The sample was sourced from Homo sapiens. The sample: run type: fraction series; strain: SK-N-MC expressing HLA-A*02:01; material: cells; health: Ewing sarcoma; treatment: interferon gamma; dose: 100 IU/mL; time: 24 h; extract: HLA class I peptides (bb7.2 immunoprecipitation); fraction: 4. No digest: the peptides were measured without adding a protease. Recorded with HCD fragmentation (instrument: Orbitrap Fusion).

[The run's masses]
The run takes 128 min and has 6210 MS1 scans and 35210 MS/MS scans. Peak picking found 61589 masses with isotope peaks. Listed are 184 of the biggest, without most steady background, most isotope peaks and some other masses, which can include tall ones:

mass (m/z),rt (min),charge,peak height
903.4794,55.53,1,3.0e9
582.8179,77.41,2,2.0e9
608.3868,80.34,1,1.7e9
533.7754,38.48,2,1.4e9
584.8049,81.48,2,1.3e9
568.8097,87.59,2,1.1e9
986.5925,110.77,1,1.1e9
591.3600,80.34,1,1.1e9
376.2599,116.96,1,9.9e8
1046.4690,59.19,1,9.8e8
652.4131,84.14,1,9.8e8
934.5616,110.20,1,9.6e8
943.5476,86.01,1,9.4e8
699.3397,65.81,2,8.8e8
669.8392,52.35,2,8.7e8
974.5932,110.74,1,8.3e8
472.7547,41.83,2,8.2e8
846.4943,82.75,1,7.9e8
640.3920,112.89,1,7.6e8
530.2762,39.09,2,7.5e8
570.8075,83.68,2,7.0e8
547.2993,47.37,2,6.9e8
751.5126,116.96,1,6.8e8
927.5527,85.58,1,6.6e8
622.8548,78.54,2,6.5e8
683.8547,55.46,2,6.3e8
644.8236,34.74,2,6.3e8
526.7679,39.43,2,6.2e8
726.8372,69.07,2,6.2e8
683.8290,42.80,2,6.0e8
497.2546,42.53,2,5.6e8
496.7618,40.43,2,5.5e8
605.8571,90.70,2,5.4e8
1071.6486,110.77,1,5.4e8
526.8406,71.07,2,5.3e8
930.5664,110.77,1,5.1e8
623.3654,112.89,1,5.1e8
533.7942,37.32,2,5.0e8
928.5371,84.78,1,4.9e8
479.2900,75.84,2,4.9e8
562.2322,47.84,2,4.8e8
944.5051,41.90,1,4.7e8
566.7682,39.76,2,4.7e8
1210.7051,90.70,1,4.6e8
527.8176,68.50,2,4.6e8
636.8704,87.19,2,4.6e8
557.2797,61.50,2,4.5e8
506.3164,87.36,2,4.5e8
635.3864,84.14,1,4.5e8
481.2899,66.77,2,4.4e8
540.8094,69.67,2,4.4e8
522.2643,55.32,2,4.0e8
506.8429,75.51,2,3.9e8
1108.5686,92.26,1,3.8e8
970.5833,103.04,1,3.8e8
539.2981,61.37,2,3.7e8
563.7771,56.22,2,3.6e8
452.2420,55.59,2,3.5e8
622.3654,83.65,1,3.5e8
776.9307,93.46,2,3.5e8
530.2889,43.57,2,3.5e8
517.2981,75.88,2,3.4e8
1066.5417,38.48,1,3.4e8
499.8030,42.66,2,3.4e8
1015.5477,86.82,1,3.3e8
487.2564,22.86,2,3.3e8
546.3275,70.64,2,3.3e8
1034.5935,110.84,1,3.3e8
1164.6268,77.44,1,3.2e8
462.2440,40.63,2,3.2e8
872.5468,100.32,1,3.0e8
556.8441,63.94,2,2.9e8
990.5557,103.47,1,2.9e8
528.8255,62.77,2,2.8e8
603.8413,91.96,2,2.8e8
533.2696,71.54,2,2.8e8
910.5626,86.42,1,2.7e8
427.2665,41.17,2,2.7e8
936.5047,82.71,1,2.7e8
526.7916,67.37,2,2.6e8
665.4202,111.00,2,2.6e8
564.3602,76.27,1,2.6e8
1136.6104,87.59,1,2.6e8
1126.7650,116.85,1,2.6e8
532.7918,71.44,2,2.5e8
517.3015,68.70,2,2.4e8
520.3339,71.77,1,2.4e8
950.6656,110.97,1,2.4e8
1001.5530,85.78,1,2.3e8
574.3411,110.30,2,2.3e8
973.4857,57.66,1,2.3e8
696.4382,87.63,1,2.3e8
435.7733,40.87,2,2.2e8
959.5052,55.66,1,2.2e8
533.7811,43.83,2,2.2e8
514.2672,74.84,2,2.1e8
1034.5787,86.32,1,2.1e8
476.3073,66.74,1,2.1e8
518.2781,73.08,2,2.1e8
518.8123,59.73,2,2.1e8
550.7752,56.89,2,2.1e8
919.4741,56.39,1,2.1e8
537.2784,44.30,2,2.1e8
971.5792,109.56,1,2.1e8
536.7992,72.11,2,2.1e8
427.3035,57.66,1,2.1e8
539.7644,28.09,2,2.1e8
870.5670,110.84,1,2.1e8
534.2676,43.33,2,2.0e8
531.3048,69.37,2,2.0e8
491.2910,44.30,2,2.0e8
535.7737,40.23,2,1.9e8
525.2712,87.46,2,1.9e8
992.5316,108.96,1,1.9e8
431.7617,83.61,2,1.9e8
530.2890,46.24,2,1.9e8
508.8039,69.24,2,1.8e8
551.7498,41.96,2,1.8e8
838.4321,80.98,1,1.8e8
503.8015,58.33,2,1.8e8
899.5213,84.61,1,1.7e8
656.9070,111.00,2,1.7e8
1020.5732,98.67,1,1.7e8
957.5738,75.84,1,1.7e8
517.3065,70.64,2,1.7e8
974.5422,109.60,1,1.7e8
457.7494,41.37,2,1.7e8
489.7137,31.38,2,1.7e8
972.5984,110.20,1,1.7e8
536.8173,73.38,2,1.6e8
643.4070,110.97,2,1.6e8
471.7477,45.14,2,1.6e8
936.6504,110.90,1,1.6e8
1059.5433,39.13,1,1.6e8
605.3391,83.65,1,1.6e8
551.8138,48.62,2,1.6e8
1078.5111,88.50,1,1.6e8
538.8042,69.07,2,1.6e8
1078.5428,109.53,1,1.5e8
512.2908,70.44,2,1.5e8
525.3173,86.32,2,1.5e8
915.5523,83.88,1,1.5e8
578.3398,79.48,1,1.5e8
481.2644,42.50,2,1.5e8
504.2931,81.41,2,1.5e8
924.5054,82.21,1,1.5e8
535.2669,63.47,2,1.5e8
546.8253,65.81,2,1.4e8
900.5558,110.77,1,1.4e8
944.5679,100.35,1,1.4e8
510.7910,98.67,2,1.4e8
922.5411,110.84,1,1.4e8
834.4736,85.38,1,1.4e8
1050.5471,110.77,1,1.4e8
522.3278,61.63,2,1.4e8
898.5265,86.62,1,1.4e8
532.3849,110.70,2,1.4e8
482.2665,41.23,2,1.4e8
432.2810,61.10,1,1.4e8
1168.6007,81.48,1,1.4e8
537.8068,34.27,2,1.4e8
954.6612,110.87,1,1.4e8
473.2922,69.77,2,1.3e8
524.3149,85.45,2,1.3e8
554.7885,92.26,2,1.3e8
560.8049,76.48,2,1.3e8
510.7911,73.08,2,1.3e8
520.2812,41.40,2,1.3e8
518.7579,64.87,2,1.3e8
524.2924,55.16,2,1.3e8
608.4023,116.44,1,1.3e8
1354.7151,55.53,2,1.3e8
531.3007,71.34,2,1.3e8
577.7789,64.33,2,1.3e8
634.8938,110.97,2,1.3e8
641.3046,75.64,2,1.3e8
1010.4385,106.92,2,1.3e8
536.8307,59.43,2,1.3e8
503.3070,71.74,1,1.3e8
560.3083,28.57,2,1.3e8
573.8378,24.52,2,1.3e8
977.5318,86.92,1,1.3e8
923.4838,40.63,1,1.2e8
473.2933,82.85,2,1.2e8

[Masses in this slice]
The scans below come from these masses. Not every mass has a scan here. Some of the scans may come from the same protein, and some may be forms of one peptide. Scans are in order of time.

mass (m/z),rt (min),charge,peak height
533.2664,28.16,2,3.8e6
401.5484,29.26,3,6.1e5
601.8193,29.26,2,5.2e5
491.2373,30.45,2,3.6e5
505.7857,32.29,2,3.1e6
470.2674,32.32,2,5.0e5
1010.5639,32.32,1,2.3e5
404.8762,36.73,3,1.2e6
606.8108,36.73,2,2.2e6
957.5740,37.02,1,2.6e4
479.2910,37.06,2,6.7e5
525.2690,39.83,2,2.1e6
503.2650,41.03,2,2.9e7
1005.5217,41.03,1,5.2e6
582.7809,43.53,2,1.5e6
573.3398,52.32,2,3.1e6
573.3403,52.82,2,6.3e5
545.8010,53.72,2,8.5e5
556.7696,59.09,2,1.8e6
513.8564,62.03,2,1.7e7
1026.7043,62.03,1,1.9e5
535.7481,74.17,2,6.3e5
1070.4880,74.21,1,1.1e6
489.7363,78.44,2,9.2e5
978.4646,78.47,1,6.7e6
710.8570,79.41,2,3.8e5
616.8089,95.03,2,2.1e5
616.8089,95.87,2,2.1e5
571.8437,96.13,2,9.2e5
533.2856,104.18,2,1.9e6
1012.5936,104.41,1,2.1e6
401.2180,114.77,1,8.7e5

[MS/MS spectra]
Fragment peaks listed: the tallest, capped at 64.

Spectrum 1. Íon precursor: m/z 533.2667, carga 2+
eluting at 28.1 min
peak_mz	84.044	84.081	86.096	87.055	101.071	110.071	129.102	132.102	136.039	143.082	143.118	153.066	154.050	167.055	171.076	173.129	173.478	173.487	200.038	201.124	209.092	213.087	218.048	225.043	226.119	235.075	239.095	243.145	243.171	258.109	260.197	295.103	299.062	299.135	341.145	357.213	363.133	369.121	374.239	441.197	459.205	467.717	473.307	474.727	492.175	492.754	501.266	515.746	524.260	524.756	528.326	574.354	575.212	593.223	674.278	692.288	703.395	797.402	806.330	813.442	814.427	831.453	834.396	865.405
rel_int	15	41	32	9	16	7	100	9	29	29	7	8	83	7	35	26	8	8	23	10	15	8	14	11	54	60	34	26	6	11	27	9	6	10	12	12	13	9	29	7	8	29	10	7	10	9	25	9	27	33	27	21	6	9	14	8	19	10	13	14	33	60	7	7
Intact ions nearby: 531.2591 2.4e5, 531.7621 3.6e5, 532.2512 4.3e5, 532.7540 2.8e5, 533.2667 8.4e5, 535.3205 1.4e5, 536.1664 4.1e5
Assigned peaks:
y1 +L: 132.10
y2 +K: 260.20
y3 +N: 374.24
y4 +V: 473.31
y5 +T: 574.35
y6 +E: 703.40
y7 +Q: 831.45
b2 +SM(ox): 235.08
b3 +Q: 363.13
b4 +E: 492.18
b5 +T: 593.22
b6 +V: 692.29
b7 +N: 806.33
b8²⁺ +K: 467.72
y2-NH3: 243.17
y3-NH3: 357.21
y7-H2O: 813.44
y7-NH3: 814.43
b2-CH4SO: 171.08
b3-CH4SO: 299.14
b5-H2O: 575.21
b6-H2O: 674.28
b8-NH3²⁺: 459.21
parent-CH4SO²⁺: 501.27
parent-H2O²⁺: 524.26
parent-NH3²⁺: 524.76
imm E-H2O: 84.04
imm K-NH3: 84.08
imm L/I: 86.10
imm N: 87.06
imm Q: 101.07
First choice: SM(ox)QETVNKL (99%)
Protein: CAP-Gly domain-containing linker protein 1 (CLIP1, P30622)

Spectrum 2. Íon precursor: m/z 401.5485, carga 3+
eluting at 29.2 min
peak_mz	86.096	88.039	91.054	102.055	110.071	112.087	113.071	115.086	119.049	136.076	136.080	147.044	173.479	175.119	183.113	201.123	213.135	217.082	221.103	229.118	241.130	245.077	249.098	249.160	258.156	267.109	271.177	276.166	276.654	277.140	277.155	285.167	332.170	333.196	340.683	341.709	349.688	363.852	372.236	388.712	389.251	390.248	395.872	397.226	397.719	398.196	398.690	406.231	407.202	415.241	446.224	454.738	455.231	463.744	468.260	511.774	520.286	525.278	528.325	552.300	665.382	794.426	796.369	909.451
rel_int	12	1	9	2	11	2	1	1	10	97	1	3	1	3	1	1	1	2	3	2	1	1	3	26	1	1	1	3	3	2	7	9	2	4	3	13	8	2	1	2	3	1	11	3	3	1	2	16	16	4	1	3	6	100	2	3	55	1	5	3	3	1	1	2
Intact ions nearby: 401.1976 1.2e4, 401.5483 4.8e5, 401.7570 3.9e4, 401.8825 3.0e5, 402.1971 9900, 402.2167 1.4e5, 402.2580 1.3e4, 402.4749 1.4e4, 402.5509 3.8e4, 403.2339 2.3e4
Assigned peaks:
y3 +TRL: 389.25
y5²⁺ +HR: 341.71
y6²⁺ +E: 406.23
y7²⁺ +D: 463.74
y8²⁺ +L: 520.29
b2 +YL: 277.16
y2-NH3: 271.18
y4-NH3: 528.33
y5-NH3: 665.38
y5-NH3²⁺: 333.20
y6-NH3: 794.43
y6-H2O²⁺: 397.23
y6-NH3²⁺: 397.72
y7-NH3: 909.45
y7-H2O²⁺: 454.74
y7-NH3²⁺: 455.23
y8-NH3²⁺: 511.77
b6-H2O: 796.37
b6-H2O²⁺: 398.69
a2: 249.16
parent-NH3³⁺: 395.87
int(LD-CO): 201.12
int(DE-CO): 217.08
int(LD): 229.12
int(DE): 245.08
int(EH-H2O): 249.10
int(RT): 258.16
int(EH): 267.11
imm L/I: 86.10
imm D: 88.04
imm E: 102.06
imm H: 110.07
imm R-NH3: 112.09
imm Y: 136.08
First choice: YLDEHRTRL (99%)
Protein: 1-phosphatidylinositol 4,5-bisphosphate phosphodiesterase eta-1 (PLCH1, Q4KWH8)

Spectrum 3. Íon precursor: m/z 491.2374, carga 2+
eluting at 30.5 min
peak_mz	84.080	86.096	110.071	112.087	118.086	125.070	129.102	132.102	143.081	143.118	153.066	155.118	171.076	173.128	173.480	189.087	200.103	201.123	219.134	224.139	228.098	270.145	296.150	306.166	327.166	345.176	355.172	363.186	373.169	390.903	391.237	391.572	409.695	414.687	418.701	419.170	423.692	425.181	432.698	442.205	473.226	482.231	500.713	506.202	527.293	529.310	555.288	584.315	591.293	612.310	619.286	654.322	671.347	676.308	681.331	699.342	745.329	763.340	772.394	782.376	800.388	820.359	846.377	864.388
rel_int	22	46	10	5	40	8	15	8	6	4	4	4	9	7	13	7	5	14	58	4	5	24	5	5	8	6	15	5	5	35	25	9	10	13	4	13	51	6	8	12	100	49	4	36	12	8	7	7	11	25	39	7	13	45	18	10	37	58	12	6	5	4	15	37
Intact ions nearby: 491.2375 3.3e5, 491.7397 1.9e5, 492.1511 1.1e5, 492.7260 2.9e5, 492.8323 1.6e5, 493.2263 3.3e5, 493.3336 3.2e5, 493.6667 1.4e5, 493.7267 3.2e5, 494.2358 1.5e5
Assigned peaks:
y1 +V: 118.09
y2 +T: 219.13
y3 +S: 306.17
y4 +G: 363.19
b3 +RM(ox)D: 419.17
b4 +S: 506.20
b5 +I: 619.29
b6 +G: 676.31
b7 +S: 763.34
b8 +T: 864.39
b8²⁺: 432.70
y2-H2O: 201.12
y4-H2O: 345.18
b3-CH4SO: 355.17
b4-CH4SO: 442.21
b5-CH4SO: 555.29
b6-CH4SO: 612.31
b7-CH4SO: 699.34
b7-H2O: 745.33
b7-H2O²⁺: 373.17
b8-CH4SO: 800.39
b8-H2O: 846.38
b8-H2O²⁺: 423.69
a5: 591.29
parent-H2O²⁺: 482.23
int(ST-H2O): 171.08
int(ST): 189.09
imm L/I: 86.10
imm R-NH3: 112.09
First choice: RM(ox)DSIGSTV (99%)
Protein: Max dimerization protein 1 (MXD1, Q05195)

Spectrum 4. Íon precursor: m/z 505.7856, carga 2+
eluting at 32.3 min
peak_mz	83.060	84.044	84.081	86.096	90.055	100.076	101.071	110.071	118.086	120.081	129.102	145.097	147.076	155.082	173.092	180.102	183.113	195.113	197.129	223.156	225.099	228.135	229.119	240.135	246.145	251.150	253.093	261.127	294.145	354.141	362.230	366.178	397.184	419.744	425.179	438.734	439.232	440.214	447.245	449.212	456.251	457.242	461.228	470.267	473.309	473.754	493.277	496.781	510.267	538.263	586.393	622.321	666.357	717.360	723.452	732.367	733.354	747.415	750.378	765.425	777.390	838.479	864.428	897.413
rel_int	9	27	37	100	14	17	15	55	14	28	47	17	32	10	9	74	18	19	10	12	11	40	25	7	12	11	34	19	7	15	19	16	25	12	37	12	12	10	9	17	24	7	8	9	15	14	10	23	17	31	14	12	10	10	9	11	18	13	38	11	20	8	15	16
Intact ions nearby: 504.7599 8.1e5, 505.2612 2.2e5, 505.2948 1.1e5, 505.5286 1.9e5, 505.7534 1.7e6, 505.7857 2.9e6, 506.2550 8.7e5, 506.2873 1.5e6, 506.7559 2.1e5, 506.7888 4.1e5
Assigned peaks:
y1 +V: 118.09
y2 +Q: 246.15
y4 +KV: 473.31
y5 +I: 586.39
y6 +H: 723.45
y6²⁺: 362.23
y7 +D: 838.48
y7²⁺: 419.74
y8²⁺ +T: 470.27
b2 +AT: 173.09
b4 +DH: 425.18
b5 +I: 538.26
b6 +K: 666.36
b7 +V: 765.43
b8²⁺ +Q: 447.25
y1-H2O: 100.08
y2-H2O: 228.14
y2-NH3: 229.12
b2-H2O: 155.08
b7-H2O: 747.42
b8-NH3²⁺: 438.73
a2: 145.10
a4: 397.18
a5: 510.27
parent-H2O²⁺: 496.78
int(TDH): 354.14
int(DHI): 366.18
imm Q-NH3: 84.04
imm K-NH3: 84.08
imm L/I: 86.10
imm Q: 101.07
imm H: 110.07
b8-NH3²⁺ M+1: 439.23
First choice: ATDHIKVQV (99%)
Protein: PIN2/TERF1-interacting telomerase inhibitor 1 (PINX1, Q96BK5)
Probable co-eluting peptide: IM(ox)QEKAFGA/2 at m/z 505.75, with y1 90.06, y2 147.08, b2 261.13, y3 294.15, y5 493.28, y6 622.32, b6 717.36, y7 750.38, b7 864.43, y8 897.41

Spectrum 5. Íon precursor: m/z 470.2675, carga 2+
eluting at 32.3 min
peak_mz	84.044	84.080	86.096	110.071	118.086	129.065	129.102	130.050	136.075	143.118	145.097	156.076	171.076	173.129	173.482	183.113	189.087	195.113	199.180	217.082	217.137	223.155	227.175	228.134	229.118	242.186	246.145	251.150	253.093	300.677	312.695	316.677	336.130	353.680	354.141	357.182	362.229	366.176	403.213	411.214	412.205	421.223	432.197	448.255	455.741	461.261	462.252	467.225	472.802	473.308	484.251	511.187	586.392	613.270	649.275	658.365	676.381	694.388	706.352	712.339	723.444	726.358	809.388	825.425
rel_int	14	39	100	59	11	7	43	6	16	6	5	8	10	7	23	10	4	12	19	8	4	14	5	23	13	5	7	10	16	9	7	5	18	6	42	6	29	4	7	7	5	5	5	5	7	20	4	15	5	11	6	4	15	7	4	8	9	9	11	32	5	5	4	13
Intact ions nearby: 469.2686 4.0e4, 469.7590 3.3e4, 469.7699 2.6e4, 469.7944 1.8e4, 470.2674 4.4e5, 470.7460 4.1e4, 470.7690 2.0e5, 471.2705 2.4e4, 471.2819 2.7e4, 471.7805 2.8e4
Against scan 4, the neutral mass is about 71.04 Da lighter. Recurring here: scan 4's y1, y2, y4, y5, y6 and y6²⁺. Moved by the same mass: scan 4's b4 to 354.14 (b3 here), b5 to 467.23 (b4 here), b7 to 694.39 (b6 here).
Assigned peaks:
y1 +V: 118.09
y2 +Q: 246.15
y4 +KV: 473.31
y5 +I: 586.39
y6 +H: 723.44
y6²⁺: 362.23
b2 +TD: 217.08
b3 +H: 354.14
b4 +I: 467.23
b6 +KV: 694.39
y2-H2O: 228.13
y2-NH3: 229.12
b3-H2O: 336.13
b6-H2O: 676.38
b7-NH3²⁺: 403.21
a2: 189.09
parent-H2O²⁺: 461.26
int(HI-CO): 223.16
int(IK): 242.19
int(HI): 251.15
int(DH): 253.09
int(DHI): 366.18
imm Q-NH3: 84.04
imm K-NH3: 84.08
imm L/I: 86.10
imm H: 110.07
First choice: TDHIKVQV (80%)
Protein: PIN2/TERF1-interacting telomerase inhibitor 1 (PINX1, Q96BK5), if the peptide is right

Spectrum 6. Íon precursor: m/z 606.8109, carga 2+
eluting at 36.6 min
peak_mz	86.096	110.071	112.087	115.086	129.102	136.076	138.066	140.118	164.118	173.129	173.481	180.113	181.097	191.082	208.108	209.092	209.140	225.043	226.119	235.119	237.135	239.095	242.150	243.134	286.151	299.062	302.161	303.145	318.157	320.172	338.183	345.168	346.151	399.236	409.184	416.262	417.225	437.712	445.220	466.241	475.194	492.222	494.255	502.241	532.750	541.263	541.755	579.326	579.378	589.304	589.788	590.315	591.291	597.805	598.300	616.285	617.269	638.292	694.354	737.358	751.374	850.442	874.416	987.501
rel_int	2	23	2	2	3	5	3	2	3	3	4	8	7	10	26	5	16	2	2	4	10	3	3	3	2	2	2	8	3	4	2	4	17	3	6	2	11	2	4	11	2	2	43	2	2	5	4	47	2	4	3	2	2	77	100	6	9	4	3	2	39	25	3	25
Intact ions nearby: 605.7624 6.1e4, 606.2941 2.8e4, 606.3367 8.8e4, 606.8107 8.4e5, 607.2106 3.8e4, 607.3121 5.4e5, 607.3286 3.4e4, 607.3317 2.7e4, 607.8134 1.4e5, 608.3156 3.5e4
Assigned peaks:
y3 +RQL: 416.26
y4 +Y: 579.33
y5 +D: 694.35
y6 +G: 751.37
y7 +V: 850.44
y8 +H: 987.50
y8²⁺: 494.26
b2 +QP: 226.12
b9²⁺: 541.26
y2-H2O: 242.15
y2-NH3: 243.13
y3-NH3: 399.24
b2-H2O: 208.11
b2-NH3: 209.09
b3-H2O: 345.17
b3-NH3: 346.15
b4-NH3: 445.22
b5-NH3: 502.24
b6-H2O: 616.29
b6-NH3: 617.27
b9-NH3²⁺: 532.75
parent-H2O²⁺: 597.81
parent-NH3²⁺: 598.30
int(HV-CO): 209.14
int(PH): 235.12
int(HV): 237.14
int(YR): 320.17
int(HVGD): 409.18
int(GDYR): 492.22
imm L/I: 86.10
imm H: 110.07
imm R-NH3: 112.09
imm Y: 136.08
First choice: QPHVGDYRQL (99%)
Protein: Proteasome activator complex subunit 1 (PSME1, Q06323)

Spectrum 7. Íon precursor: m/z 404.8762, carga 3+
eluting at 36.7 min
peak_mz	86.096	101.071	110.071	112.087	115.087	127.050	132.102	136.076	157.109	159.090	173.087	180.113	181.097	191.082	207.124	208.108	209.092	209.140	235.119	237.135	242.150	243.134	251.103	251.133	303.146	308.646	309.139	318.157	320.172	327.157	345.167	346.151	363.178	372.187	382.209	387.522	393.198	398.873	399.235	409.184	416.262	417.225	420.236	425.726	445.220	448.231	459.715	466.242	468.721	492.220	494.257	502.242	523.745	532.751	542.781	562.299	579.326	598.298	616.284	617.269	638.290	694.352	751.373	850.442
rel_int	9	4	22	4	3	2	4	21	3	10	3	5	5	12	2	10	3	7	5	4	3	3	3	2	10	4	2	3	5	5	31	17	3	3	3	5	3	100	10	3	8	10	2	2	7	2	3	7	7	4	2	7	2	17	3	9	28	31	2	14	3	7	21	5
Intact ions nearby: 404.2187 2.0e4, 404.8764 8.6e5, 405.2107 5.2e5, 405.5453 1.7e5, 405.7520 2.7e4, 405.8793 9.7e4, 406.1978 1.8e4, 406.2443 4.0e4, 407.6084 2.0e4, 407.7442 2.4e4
Same neutral mass as scan 6, in a different charge state and at about the same time. The peaks in common include scan 6's y3, y4, y5, y6, y7 and y8²⁺.
Assigned peaks:
y1 +L: 132.10
y3 +RQ: 416.26
y4 +Y: 579.33
y5 +D: 694.35
y6 +G: 751.37
y7 +V: 850.44
y7²⁺: 425.73
y8²⁺ +H: 494.26
y9²⁺ +P: 542.78
b3 +QPH: 363.18
y2-H2O: 242.15
y2-NH3: 243.13
y3-NH3: 399.24
y4-NH3: 562.30
b2-H2O: 208.11
b2-NH3: 209.09
b3-H2O: 345.17
b3-NH3: 346.15
b3-H2O²⁺: 173.09
b4-NH3: 445.22
b5-NH3: 502.24
b5-H2O²⁺: 251.13
b6-H2O: 616.28
b6-NH3: 617.27
b6-H2O²⁺: 308.65
b6-NH3²⁺: 309.14
b8-NH3²⁺: 468.72
b9-NH3²⁺: 532.75
a1: 101.07
parent-H2O³⁺: 398.87
int(PH-CO): 207.12
int(HV-CO): 209.14
int(PH): 235.12
int(HV): 237.14
int(YR): 320.17
int(HVGD): 409.18
int(YRQ): 448.23
int(GDYR): 492.22
imm L/I: 86.10
imm H: 110.07
imm R-NH3: 112.09
imm Y: 136.08
First choice: QPHVGDYRQL (99%)
Protein: Proteasome activator complex subunit 1 (PSME1, Q06323)

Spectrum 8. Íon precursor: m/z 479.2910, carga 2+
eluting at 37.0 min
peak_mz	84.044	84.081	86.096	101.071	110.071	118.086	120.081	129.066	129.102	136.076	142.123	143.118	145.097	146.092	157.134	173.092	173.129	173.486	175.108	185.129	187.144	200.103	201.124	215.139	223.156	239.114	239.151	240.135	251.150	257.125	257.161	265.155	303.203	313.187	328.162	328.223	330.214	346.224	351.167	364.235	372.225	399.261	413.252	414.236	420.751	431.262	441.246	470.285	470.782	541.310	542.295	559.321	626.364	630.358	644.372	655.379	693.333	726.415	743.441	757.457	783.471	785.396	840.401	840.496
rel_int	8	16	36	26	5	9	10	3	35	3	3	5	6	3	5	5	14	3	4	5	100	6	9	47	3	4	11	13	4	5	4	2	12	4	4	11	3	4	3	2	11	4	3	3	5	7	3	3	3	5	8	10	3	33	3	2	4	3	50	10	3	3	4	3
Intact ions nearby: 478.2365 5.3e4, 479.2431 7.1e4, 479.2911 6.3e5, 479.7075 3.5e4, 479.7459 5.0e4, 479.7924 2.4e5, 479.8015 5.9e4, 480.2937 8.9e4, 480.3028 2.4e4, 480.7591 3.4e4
Assigned peaks:
y1 +V: 118.09
y2 +G: 175.11
y3 +K: 303.20
y4 +Q: 431.26
y5 +Q: 559.32
y6 +A: 630.36
y7 +L: 743.44
y7²⁺: 372.23
b2 +TL: 215.14
b3 +L: 328.22
b4 +A: 399.26
b6 +QQ: 655.38
b7 +K: 783.47
b8 +G: 840.50
b8²⁺: 420.75
y4-H2O: 413.25
y4-NH3: 414.24
y5-NH3: 542.30
y7-NH3: 726.42
a2: 187.14
parent-H2O²⁺: 470.29
parent-NH3²⁺: 470.78
int(LA-CO): 157.13
int(LA): 185.13
int(AQ): 200.10
int(QQ): 257.13
int(QK): 257.16
int(LAQ): 313.19
int(AQQ): 328.16
int(LAQQ): 441.25
imm Q-NH3: 84.04
imm K-NH3: 84.08
imm L/I: 86.10
imm Q: 101.07
First choice: TLLAQQKGV (99%)
Protein: Long-chain-fatty-acid--CoA ligase 4 (ACSL4, O60488)

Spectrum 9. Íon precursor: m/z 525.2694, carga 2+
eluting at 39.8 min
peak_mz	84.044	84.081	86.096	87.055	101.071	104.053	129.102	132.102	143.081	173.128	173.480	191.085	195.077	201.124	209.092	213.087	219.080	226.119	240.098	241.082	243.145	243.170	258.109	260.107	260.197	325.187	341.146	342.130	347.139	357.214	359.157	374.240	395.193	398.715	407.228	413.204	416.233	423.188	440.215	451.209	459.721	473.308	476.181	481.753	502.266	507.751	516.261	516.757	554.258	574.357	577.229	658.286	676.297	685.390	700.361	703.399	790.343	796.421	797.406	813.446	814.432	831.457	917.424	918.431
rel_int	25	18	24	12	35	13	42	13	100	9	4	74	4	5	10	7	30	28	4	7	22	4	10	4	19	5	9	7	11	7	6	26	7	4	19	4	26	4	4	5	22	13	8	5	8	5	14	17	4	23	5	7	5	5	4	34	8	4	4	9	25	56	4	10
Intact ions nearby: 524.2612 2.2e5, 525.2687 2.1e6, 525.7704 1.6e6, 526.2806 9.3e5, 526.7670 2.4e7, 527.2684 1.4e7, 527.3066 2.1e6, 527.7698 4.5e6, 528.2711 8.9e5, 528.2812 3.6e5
Against scan 1, this peptide measures about 15.99 Da lighter. Recurring here: scan 1's y1, y2, y3, y4, y5, y6 and y7. Shifted by that mass: that scan's b2 to 219.08, b3 to 347.14, b4 to 476.18, b5 to 577.23, b6 to 676.30.
Assigned peaks:
y1 +L: 132.10
y2 +K: 260.20
y3 +N: 374.24
y4 +V: 473.31
y5 +T: 574.36
y6 +E: 703.40
y7 +Q: 831.46
y7²⁺: 416.23
y8²⁺ +M: 481.75
b2 +SM: 219.08
b3 +Q: 347.14
b4 +E: 476.18
b5 +T: 577.23
b6 +V: 676.30
b7 +N: 790.34
b8 +K: 918.43
b8²⁺: 459.72
y2-NH3: 243.17
y3-NH3: 357.21
y6-H2O: 685.39
y7-H2O: 813.45
y7-NH3: 814.43
y7-H2O²⁺: 407.23
b6-H2O: 658.29
b8-NH3²⁺: 451.21
a2: 191.09
parent-H2O²⁺: 516.26
parent-NH3²⁺: 516.76
int(TV-CO): 173.13
int(TV): 201.12
int(QE-H2O): 240.10
int(NK): 243.15
int(QE): 258.11
int(MQ): 260.11
int(QET-H2O): 341.15
int(QET): 359.16
imm E-H2O: 84.04
imm K-NH3: 84.08
imm L/I: 86.10
imm N: 87.06
imm Q: 101.07
imm M: 104.05
First choice: SMQETVNKL (99%)
Protein: CAP-Gly domain-containing linker protein 1 (CLIP1, P30622)

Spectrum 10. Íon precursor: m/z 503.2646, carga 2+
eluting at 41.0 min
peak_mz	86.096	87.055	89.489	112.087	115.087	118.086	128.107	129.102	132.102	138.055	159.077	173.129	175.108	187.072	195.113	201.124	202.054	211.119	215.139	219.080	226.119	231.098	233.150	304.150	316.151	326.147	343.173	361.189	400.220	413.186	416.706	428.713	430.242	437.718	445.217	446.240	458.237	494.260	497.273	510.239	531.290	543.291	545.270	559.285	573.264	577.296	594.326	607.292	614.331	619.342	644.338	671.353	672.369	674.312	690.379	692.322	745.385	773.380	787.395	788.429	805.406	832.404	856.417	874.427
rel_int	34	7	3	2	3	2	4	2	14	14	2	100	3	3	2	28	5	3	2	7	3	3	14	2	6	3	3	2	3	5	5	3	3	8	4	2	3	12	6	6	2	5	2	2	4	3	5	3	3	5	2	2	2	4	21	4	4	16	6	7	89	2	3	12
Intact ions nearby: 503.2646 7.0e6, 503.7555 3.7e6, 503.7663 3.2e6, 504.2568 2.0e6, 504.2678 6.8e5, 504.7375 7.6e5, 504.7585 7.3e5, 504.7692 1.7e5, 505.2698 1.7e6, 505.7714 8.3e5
Assigned peaks:
y1 +L: 132.10
y2 +T: 233.15
y5 +RTE: 619.34
y6 +A: 690.38
y7 +D: 805.41
b2 +SL: 201.12
b3 +D: 316.15
b5 +AR: 543.29
b6 +T: 644.34
b7 +E: 773.38
b8 +T: 874.43
b8²⁺: 437.72
y2-H2O: 215.14
y6-H2O: 672.37
y7-H2O: 787.40
b8-H2O: 856.42
b8-H2O²⁺: 428.71
a2: 173.13
a7: 745.39
parent-H2O²⁺: 494.26
int(DA-CO): 159.08
int(DA): 187.07
int(TE): 231.10
int(DAR): 343.17
int(ARTE): 458.24
imm L/I: 86.10
imm R-NH3: 112.09
First choice: SLDARTETL (99%)
Protein: NELL2-interacting cell ontogeny regulator 1 (NICOL1, Q5BLP8)
Probable co-eluting peptide: AM(ox)PPPPPQGV/2 at m/z 503.76, with y1 118.09, y2 175.11, b2 219.08, y4 400.22, b4 413.19, y5 497.27, b5 510.24, y6 594.33, b6 607.29, y8 788.43, b8 832.40

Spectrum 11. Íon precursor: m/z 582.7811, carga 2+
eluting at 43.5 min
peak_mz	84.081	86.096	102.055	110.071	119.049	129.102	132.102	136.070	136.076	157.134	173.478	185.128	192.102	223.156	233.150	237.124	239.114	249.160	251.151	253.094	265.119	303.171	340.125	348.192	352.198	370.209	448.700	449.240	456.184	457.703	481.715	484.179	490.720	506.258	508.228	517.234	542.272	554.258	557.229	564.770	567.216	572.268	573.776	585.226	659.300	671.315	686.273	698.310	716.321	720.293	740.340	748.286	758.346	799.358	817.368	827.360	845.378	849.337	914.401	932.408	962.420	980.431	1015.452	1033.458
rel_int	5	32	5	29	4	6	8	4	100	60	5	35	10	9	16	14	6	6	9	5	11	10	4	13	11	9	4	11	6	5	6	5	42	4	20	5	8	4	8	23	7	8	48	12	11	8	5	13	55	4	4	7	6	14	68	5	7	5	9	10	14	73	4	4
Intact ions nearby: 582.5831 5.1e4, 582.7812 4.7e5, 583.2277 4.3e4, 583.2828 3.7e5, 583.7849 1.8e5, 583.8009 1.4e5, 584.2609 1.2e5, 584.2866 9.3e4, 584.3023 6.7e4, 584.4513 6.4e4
Assigned peaks:
y1 +I: 132.10
y2 +T: 233.15
y3 +H: 370.21
y5 +SD: 572.27
y6 +S: 659.30
y7 +G: 716.32
y8 +T: 817.37
y9 +Y: 980.43
y9²⁺: 490.72
b2 +AL: 185.13
b3 +Y: 348.19
b4 +T: 449.24
b5 +G: 506.26
b9: 932.41
b10 +T: 1033.46
b10²⁺: 517.23
y3-H2O: 352.20
y5-H2O: 554.26
y7-H2O: 698.31
y8-H2O: 799.36
y9-H2O: 962.42
y9-H2O²⁺: 481.72
b9-H2O: 914.40
b9-H2O²⁺: 457.70
b10-H2O: 1015.45
b10-H2O²⁺: 508.23
a2: 157.13
parent-H2O²⁺: 573.78
int(YT-CO): 237.12
int(HT): 239.11
int(DH): 253.09
int(YT): 265.12
int(SDH): 340.13
imm L/I: 86.10
imm H: 110.07
imm Y: 136.08
First choice: ALYTGSSDHTI (99%)
Protein: Zinc finger protein 106 (ZNF106, Q9H2Y7)

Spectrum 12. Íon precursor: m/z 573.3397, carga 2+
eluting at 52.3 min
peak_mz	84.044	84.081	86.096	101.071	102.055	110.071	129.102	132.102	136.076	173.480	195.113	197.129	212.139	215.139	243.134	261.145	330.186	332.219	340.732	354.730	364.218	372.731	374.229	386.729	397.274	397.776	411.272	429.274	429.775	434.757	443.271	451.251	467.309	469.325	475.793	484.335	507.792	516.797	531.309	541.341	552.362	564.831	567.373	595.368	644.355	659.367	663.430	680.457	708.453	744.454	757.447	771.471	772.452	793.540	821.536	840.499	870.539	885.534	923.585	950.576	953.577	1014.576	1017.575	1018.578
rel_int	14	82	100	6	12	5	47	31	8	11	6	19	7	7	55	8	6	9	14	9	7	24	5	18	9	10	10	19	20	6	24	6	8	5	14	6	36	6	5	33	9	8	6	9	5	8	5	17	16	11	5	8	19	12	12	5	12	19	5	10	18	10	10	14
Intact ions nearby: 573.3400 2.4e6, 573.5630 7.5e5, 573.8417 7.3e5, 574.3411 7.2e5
Assigned peaks:
y1 +L: 132.10
y2 +E: 261.15
y3 +L: 374.23
y6 +RQI: 771.47
y7 +V: 870.54
y8 +M(ox): 1017.58
b4: 531.31
b5 +Q: 659.37
b5²⁺: 330.19
b6 +I: 772.45
b6²⁺: 386.73
b7 +L: 885.53
b7²⁺: 443.27
b8 +E: 1014.58
b8²⁺: 507.79
y2-H2O: 243.13
y8-CH4SO: 953.58
b2-CH4SO: 212.14
b4-CH4SO: 467.31
b5-CH4SO: 595.37
b6-CH4SO: 708.45
b7-CH4SO: 821.54
b7-NH3²⁺: 434.76
b8-CH4SO: 950.58
a6: 744.45
parent-CH4SO²⁺: 541.34
parent-NH3²⁺: 564.83
imm E-H2O: 84.04
imm K-NH3: 84.08
imm L/I: 86.10
imm Q: 101.07
imm E: 102.06
First choice: KM(ox)VRQILEL (99%)
Protein: F-box/LRR-repeat protein 5 (FBXL5, Q9UKA1)

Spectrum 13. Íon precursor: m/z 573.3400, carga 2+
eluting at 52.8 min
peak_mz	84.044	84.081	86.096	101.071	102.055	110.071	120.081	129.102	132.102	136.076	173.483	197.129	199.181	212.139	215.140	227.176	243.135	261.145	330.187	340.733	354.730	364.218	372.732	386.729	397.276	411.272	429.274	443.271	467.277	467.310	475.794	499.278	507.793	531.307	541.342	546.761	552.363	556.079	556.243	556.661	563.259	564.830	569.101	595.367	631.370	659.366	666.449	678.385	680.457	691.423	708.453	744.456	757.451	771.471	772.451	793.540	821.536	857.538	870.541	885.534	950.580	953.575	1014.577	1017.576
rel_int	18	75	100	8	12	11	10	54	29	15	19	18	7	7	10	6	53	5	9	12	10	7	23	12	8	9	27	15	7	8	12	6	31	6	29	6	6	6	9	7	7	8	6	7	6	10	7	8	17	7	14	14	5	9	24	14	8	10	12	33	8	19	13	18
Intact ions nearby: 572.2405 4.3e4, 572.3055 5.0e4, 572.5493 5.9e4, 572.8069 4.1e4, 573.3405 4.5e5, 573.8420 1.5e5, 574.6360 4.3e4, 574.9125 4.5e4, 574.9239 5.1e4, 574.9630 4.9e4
The same precursor as scan 12 and at about the same time. Recurring here: that scan's b7²⁺, b8, b8²⁺, y1, y2, y6, y7 and y8.
Assigned peaks:
y1 +L: 132.10
y2 +E: 261.15
y6: 771.47
y7 +V: 870.54
y8 +M(ox): 1017.58
b4: 531.31
b5 +Q: 659.37
b5²⁺: 330.19
b6 +I: 772.45
b6²⁺: 386.73
b7 +L: 885.53
b7²⁺: 443.27
b8 +E: 1014.58
b8²⁺: 507.79
y2-H2O: 243.14
y8-CH4SO: 953.58
b2-CH4SO: 212.14
b4-CH4SO: 467.31
b5-CH4SO: 595.37
b6-CH4SO: 708.45
b7-CH4SO: 821.54
b8-CH4SO: 950.58
b8-NH3²⁺: 499.28
a5: 631.37
a6: 744.46
a7: 857.54
parent-CH4SO²⁺: 541.34
parent-NH3²⁺: 564.83
imm E-H2O: 84.04
imm K-NH3: 84.08
imm L/I: 86.10
imm Q: 101.07
imm E: 102.06
First choice: KM(ox)VRQILEL (99%)
Protein: F-box/LRR-repeat protein 5 (FBXL5, Q9UKA1)

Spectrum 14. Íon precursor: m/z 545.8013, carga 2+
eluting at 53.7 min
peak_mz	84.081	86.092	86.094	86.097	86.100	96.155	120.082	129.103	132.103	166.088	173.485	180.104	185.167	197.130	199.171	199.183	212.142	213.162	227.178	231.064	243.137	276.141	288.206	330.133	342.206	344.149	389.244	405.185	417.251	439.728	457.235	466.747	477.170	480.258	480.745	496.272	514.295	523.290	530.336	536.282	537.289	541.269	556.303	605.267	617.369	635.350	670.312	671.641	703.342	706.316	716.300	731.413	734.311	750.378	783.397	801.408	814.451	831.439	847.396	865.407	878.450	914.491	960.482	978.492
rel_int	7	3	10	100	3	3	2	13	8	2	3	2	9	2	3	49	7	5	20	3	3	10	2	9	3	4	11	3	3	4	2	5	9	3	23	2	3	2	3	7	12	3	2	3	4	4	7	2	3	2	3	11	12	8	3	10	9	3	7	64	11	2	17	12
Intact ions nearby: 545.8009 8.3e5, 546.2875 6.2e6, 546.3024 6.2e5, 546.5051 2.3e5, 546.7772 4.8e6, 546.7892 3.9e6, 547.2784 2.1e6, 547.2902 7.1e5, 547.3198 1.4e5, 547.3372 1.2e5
Assigned peaks:
y1 +L: 132.10
y2 +R: 288.21
y3 +E: 417.25
y4 +L: 530.34
y5 +S: 617.37
y6 +N: 731.41
y7 +M(ox): 878.45
y7²⁺: 439.73
y8²⁺ +L: 496.27
b2 +VL: 213.16
b8²⁺: 480.26
y7-CH4SO: 814.45
a2: 185.17
parent-NH3²⁺: 537.29
imm L/I: 86.10
First choice: VLM(ox)NSLERL (99%)
Protein: Exostosin-like 3 (EXTL3, O43909)
Probable co-eluting peptide: IIDDVM(ox)KEL/2 at m/z 546.29, with b2 227.18, b3 342.21, y3 389.24, b4 457.24, y4 536.28, b5 556.30, y5 635.35, b6 703.34, y6 750.38, b7 831.44, y7 865.41, b8 960.48, y8 978.49

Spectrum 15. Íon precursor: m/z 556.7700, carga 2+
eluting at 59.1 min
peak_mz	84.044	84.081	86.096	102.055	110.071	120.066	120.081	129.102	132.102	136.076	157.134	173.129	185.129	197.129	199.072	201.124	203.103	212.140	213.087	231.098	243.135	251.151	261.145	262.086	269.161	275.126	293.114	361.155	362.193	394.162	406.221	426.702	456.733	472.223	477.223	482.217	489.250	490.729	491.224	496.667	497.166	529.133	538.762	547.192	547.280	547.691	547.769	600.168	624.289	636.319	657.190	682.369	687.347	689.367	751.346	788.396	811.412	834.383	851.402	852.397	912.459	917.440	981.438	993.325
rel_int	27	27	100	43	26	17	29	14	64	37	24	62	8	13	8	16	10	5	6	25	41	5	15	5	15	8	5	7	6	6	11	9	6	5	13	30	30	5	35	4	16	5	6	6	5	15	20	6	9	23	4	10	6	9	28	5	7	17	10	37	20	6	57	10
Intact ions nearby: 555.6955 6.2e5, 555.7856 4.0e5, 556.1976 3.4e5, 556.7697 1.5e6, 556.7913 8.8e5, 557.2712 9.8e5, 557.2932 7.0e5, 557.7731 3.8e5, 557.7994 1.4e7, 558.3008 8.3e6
Assigned peaks:
y1 +L: 132.10
y2 +E: 261.15
y3 +T: 362.19
y4 +D: 477.22
y5 +F: 624.29
b4: 489.25
b5 +F: 636.32
b6 +D: 751.35
b7 +T: 852.40
b7²⁺: 426.70
b8 +E: 981.44
b8²⁺: 491.22
y2-H2O: 243.14
b2-CH4SO: 212.14
b4-NH3: 472.22
b6-CH4SO: 687.35
b7-CH4SO: 788.40
b7-H2O: 834.38
b8-CH4SO: 917.44
b8-H2O²⁺: 482.22
parent-H2O²⁺: 547.77
int(TE-CO): 203.10
int(TE-H2O): 213.09
int(TE): 231.10
int(M(ox)N): 262.09
int(M(ox)NV): 361.16
imm E-H2O: 84.04
imm K-NH3: 84.08
imm L/I: 86.10
imm E: 102.06
imm F: 120.08
First choice: KM(ox)NVFDTEL (99%)
Protein: Sarcoplasmic/endoplasmic reticulum calcium ATPase 2 (ATP2A2, P16615)
Probable co-eluting peptide: SLTEYIHHL/2 at m/z 556.79, with b2 201.12, y2 269.16, y3 406.22, y5 682.37, y6 811.41, y7 912.46

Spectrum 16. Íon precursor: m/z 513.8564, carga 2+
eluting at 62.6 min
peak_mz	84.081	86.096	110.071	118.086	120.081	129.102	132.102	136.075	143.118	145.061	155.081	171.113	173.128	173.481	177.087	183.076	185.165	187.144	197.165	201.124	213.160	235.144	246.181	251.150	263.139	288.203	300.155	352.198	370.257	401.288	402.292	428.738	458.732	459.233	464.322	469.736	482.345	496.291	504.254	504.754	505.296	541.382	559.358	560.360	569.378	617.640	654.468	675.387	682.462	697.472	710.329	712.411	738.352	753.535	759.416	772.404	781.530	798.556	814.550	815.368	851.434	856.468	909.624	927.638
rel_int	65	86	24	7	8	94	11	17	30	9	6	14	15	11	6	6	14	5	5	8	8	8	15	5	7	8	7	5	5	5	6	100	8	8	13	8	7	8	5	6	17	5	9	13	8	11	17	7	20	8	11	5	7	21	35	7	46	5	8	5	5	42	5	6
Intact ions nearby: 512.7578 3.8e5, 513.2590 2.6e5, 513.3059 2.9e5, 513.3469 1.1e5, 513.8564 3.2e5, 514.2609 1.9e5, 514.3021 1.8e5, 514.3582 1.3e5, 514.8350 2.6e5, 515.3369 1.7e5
Assigned peaks:
y1 +V: 118.09
y2 +K: 246.18
y7: 814.55
y8 +L: 927.64
y8²⁺: 464.32
b2 +VL: 213.16
b4 +LR: 482.35
b5 +S: 569.38
b6 +L: 682.46
b7 +V: 781.53
b8 +K: 909.62
a2: 185.17
a5: 541.38
a6: 654.47
a7: 753.54
imm K-NH3: 84.08
imm L/I: 86.10
First choice: VLLRSLVKV (99%)
Protein: Antigen peptide transporter 2 (TAP2, Q03519)

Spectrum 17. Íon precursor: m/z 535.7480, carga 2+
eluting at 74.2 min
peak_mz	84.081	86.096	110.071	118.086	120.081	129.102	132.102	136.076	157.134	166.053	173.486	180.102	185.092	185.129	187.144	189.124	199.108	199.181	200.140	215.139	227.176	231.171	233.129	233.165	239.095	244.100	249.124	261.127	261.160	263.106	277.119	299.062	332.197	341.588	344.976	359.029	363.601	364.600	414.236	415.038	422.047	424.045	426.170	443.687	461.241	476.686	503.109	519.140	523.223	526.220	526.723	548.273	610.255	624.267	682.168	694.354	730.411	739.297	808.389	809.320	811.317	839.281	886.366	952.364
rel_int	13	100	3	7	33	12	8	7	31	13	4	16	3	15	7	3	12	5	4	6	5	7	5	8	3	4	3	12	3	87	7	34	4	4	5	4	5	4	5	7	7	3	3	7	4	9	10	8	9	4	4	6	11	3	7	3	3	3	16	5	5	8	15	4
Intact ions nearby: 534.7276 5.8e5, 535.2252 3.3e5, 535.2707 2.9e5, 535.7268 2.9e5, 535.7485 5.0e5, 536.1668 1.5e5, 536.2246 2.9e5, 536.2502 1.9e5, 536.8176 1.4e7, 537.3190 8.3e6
Assigned peaks:
y1 +M(ox): 166.05
y2 +P: 263.11
y3 +Y: 426.17
y4 +P: 523.22
y5 +S: 610.26
y6 +E: 739.30
y7 +F: 886.37
b2 +AI: 185.13
b3 +F: 332.20
b4 +E: 461.24
b5 +S: 548.27
b7 +PY: 808.39
y2-CH4SO: 199.11
a2: 157.13
int(SP): 185.09
int(IF-CO): 233.17
int(FE-CO): 249.12
int(IF): 261.16
int(FE): 277.12
imm L/I: 86.10
imm F: 120.08
imm Y: 136.08
First choice: AIFESPYPM(ox) (99%)
Protein: Sarcoplasmic/endoplasmic reticulum calcium ATPase 2 (ATP2A2, P16615)

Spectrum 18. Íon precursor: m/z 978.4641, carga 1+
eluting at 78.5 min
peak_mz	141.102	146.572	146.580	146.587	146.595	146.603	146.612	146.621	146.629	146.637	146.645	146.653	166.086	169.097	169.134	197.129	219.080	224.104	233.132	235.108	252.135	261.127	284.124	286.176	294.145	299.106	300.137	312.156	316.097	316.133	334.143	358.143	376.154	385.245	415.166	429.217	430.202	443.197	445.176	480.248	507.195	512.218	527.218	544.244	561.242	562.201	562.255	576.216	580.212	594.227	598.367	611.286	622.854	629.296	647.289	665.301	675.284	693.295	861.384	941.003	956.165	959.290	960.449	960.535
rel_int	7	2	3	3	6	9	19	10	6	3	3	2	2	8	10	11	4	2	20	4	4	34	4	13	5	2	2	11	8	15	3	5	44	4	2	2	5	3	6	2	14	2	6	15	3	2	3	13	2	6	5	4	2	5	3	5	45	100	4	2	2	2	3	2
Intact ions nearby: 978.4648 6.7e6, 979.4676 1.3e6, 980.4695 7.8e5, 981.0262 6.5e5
Assigned peaks:
y3 +PAV: 286.18
y4 +V: 385.25
b2 +M(ox)L: 261.13
b3 +D: 376.15
b4 +M: 507.20
b5 +S: 594.23
b6 +V: 693.30
b8 +PA: 861.38
b2-CH4SO: 197.13
b3-CH4SO: 312.16
b4-CH4SO: 443.20
b5-H2O: 576.22
b6-CH4SO: 629.30
b6-H2O: 675.28
a2: 233.13
a6: 665.30
parent-H2O: 960.45
int(PA-CO): 141.10
int(PA): 169.10
int(MS): 219.08
First choice: M(ox)LDMSVPAV (99%)
Protein: Lon protease homolog 2, peroxisomal (LONP2, Q86WA8)

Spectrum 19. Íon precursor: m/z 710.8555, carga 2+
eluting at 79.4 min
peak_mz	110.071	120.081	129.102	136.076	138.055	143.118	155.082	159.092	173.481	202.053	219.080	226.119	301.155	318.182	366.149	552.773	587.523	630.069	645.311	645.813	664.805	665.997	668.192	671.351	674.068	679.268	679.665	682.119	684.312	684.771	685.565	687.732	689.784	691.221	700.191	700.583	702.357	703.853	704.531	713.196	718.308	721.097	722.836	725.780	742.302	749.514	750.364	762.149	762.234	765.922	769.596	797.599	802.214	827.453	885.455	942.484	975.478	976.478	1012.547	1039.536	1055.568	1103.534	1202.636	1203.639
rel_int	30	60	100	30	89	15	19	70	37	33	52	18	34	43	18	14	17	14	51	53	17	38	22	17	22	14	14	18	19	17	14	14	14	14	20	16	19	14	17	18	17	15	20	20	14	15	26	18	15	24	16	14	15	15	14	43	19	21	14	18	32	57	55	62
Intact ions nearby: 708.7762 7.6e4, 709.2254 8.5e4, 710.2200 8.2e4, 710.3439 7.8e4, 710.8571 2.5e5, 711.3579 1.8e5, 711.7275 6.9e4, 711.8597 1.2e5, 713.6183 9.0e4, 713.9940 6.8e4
Assigned peaks:
y2 +WL: 318.18
y5 +PQQ: 671.35
y6 +R: 827.45
y7 +D: 942.48
y8 +L: 1055.57
y9 +F: 1202.64
b2 +AM(ox): 219.08
b3 +F: 366.15
b6 +LDR: 750.36
b8 +PQ: 975.48
b9 +Q: 1103.53
b10²⁺ +W: 645.31
b2-CH4SO: 155.08
b9-CH4SO: 1039.54
imm F: 120.08
imm W: 159.09
b10²⁺ M+1: 645.81
b8 M+1: 976.48
y9 M+1: 1203.64
First choice: AM(ox)FLDRPQQWL (99%)
Protein: Dipeptidyl peptidase 9 (DPP9, Q86TI2)

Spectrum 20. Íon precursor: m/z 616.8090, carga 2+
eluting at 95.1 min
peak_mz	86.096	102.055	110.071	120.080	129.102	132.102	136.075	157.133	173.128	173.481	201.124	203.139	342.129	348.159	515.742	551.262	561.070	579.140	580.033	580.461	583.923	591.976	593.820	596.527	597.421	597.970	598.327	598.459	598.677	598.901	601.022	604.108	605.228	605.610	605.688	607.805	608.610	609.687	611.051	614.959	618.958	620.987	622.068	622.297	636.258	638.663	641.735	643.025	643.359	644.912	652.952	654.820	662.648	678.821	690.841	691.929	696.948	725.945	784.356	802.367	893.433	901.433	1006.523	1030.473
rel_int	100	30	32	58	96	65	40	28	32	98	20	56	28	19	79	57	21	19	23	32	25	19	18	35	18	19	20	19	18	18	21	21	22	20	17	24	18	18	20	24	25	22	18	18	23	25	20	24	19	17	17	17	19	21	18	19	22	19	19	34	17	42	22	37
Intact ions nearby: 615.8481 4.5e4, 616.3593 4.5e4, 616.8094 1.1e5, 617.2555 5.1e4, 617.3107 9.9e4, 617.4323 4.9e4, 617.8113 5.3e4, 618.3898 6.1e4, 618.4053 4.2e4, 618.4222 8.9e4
Assigned peaks:
y1 +L: 132.10
y2 +A: 203.14
b2 +TV: 201.12
b3 +M(ox): 348.16
b7: 802.37
b8 +V: 901.43
b9 +E: 1030.47
b7-H2O: 784.36
a2: 173.13
parent-H2O²⁺: 607.81
int(PED): 342.13
imm L/I: 86.10
imm E: 102.06
First choice: TVM(ox)PEDLVEAL (99%)
Protein: Peroxisomal multifunctional enzyme type 2 (HSD17B4, P51659)

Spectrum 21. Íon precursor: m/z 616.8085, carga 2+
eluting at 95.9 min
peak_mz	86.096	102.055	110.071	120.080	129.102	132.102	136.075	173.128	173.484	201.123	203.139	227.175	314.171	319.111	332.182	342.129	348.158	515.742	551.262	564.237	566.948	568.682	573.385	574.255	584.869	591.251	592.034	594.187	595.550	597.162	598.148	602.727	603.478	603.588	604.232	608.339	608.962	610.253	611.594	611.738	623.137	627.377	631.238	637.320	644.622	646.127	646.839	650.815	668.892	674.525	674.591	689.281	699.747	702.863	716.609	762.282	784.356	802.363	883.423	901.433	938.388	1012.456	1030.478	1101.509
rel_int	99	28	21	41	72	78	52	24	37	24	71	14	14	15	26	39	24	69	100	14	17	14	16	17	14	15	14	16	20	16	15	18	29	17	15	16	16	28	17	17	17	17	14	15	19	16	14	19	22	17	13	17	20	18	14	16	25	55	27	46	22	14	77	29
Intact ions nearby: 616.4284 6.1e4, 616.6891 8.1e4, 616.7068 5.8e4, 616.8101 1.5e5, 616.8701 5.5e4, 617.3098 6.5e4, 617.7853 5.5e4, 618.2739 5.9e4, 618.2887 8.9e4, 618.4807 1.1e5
The same precursor as scan 20. Recurring here: that scan's b2, b3, b7, b8, b9, y1 and y2.
Assigned peaks:
y1 +L: 132.10
y2 +A: 203.14
y3 +E: 332.18
b2 +TV: 201.12
b3 +M(ox): 348.16
b5 +PE: 574.26
b6 +D: 689.28
b7 +L: 802.36
b8 +V: 901.43
b9 +E: 1030.48
b10 +A: 1101.51
y3-H2O: 314.17
b7-H2O: 784.36
b8-H2O: 883.42
b9-H2O: 1012.46
a2: 173.13
int(PED): 342.13
imm L/I: 86.10
imm E: 102.06
First choice: TVM(ox)PEDLVEAL (99%)
Protein: Peroxisomal multifunctional enzyme type 2 (HSD17B4, P51659)

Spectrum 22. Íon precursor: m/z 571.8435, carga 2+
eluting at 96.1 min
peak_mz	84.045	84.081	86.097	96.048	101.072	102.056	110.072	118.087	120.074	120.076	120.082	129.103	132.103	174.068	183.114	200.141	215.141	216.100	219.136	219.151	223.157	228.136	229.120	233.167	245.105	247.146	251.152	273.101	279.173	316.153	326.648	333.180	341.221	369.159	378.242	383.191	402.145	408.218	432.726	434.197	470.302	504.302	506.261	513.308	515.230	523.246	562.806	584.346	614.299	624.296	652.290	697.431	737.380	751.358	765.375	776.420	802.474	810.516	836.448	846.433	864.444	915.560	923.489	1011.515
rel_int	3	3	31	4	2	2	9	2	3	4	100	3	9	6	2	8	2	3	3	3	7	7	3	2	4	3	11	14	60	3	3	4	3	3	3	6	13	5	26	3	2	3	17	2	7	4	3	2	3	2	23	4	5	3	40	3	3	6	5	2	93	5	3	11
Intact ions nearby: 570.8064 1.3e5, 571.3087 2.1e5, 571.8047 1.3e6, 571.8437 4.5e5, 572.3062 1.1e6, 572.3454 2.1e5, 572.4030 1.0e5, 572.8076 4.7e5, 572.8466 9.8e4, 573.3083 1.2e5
Assigned peaks:
y1 +V: 118.09
y3 +SQ: 333.18
y7: 802.47
y8 +I: 915.56
b2 +NL: 228.14
b3 +I: 341.22
b5 +KD: 584.35
b6 +I: 697.43
b7 +I: 810.52
b9²⁺ +SQ: 513.31
y2-NH3: 229.12
y3-NH3: 316.15
b9-H2O²⁺: 504.30
a2: 200.14
imm Q-NH3: 84.05
imm K-NH3: 84.08
imm L/I: 86.10
imm Q: 101.07
First choice: NLIKDIISQV (90%)
Protein: Rho guanine nucleotide exchange factor 18 (ARHGEF18, Q6ZSZ5)

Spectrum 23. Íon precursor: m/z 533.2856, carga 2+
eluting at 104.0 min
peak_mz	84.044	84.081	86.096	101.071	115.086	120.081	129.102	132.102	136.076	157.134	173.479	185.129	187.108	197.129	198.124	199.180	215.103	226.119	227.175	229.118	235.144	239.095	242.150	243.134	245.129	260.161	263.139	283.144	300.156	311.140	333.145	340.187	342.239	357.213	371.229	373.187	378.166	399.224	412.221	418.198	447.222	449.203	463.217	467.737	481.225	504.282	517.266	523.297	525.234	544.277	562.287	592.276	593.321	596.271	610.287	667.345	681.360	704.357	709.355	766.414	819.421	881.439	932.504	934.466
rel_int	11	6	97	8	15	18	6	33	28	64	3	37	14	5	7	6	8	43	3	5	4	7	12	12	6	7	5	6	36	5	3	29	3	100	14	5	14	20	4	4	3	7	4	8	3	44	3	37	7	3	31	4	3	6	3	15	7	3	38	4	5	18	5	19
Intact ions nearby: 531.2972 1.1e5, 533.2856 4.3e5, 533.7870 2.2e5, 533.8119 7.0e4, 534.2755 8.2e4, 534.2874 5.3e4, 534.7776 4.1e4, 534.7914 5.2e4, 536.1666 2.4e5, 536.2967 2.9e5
Assigned peaks:
y1 +I: 132.10
y2 +Q: 260.16
y3 +P: 357.21
y4 +F: 504.28
y5 +Y: 667.35
y6 +V: 766.41
y7 +D: 881.44
b2 +AL: 185.13
b3 +D: 300.16
b4 +V: 399.22
b5 +Y: 562.29
b6 +F: 709.36
b8 +PQ: 934.47
y2-H2O: 242.15
y2-NH3: 243.13
y3-NH3: 340.19
b5-H2O: 544.28
a2: 157.13
a4: 371.23
a6: 681.36
int(DV-CO): 187.11
int(PQ-CO): 198.12
int(DV): 215.10
int(PQ): 226.12
int(LD): 229.12
int(VY-CO): 235.14
int(FP): 245.13
int(VY): 263.14
int(YF-CO): 283.14
int(YF): 311.14
int(FPQ): 373.19
int(DVY): 378.17
int(DVYF): 525.23
imm Q-NH3: 84.04
imm L/I: 86.10
imm Q: 101.07
imm F: 120.08
imm Y: 136.08
First choice: ALDVYFPQI (99%)
Protein: Synaptogyrin-1 (SYNGR1, O43759)

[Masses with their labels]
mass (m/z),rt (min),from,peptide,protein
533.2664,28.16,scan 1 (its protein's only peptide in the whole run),SM(ox)QETVNKL,CLIP1 (rests on one peptide)
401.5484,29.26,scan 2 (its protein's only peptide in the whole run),YLDEHRTRL,PLCH1 (rests on one peptide)
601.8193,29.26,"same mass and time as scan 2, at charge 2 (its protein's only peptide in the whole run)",YLDEHRTRL,PLCH1 (rests on one peptide)
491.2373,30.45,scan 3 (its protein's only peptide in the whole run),RM(ox)DSIGSTV,MXD1 (rests on one peptide)
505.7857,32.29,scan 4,ATDHIKVQV,PINX1
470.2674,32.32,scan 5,TDHIKVQV (uncertain),"PINX1, if the peptide is right"
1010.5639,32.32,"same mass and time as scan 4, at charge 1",ATDHIKVQV,PINX1
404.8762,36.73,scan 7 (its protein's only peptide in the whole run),QPHVGDYRQL,PSME1 (rests on one peptide)
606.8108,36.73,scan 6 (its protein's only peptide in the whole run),QPHVGDYRQL,PSME1 (rests on one peptide)
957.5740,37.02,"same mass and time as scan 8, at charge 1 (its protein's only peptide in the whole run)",TLLAQQKGV,ACSL4 (rests on one peptide)
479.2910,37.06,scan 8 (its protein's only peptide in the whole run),TLLAQQKGV,ACSL4 (rests on one peptide)
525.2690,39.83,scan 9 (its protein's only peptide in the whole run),SMQETVNKL,CLIP1 (rests on one peptide)
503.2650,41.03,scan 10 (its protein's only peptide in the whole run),SLDARTETL,NICOL1 (rests on one peptide)
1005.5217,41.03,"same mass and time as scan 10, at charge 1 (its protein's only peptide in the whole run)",SLDARTETL,NICOL1 (rests on one peptide)
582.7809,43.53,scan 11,ALYTGSSDHTI,ZNF106
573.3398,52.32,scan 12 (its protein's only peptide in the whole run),KM(ox)VRQILEL,FBXL5 (rests on one peptide)
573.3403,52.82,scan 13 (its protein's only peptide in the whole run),KM(ox)VRQILEL,FBXL5 (rests on one peptide)
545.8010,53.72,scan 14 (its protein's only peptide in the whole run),VLM(ox)NSLERL,EXTL3 (rests on one peptide)
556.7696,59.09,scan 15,KM(ox)NVFDTEL,ATP2A2
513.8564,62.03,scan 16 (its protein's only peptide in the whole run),VLLRSLVKV,TAP2 (rests on one peptide)
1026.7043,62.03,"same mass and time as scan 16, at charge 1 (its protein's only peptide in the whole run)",VLLRSLVKV,TAP2 (rests on one peptide)
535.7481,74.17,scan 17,AIFESPYPM(ox),ATP2A2
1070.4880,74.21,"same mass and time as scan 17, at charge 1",AIFESPYPM(ox),ATP2A2
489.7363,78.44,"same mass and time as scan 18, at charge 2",M(ox)LDMSVPAV,LONP2
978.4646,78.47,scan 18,M(ox)LDMSVPAV,LONP2
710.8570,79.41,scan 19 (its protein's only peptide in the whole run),AM(ox)FLDRPQQWL,DPP9 (rests on one peptide)
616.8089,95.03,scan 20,TVM(ox)PEDLVEAL,HSD17B4
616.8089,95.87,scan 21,TVM(ox)PEDLVEAL,HSD17B4
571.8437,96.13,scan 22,NLIKDIISQV,ARHGEF18
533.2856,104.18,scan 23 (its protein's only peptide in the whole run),ALDVYFPQI,SYNGR1 (rests on one peptide)
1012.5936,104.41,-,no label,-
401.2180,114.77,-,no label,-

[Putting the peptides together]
- Scans 15 and 17: 2 peptides of Sarcoplasmic/endoplasmic reticulum calcium ATPase 2 (ATP2A2, P16615). These scans cover residues 451-459 and 888-896 of its 1042 residues.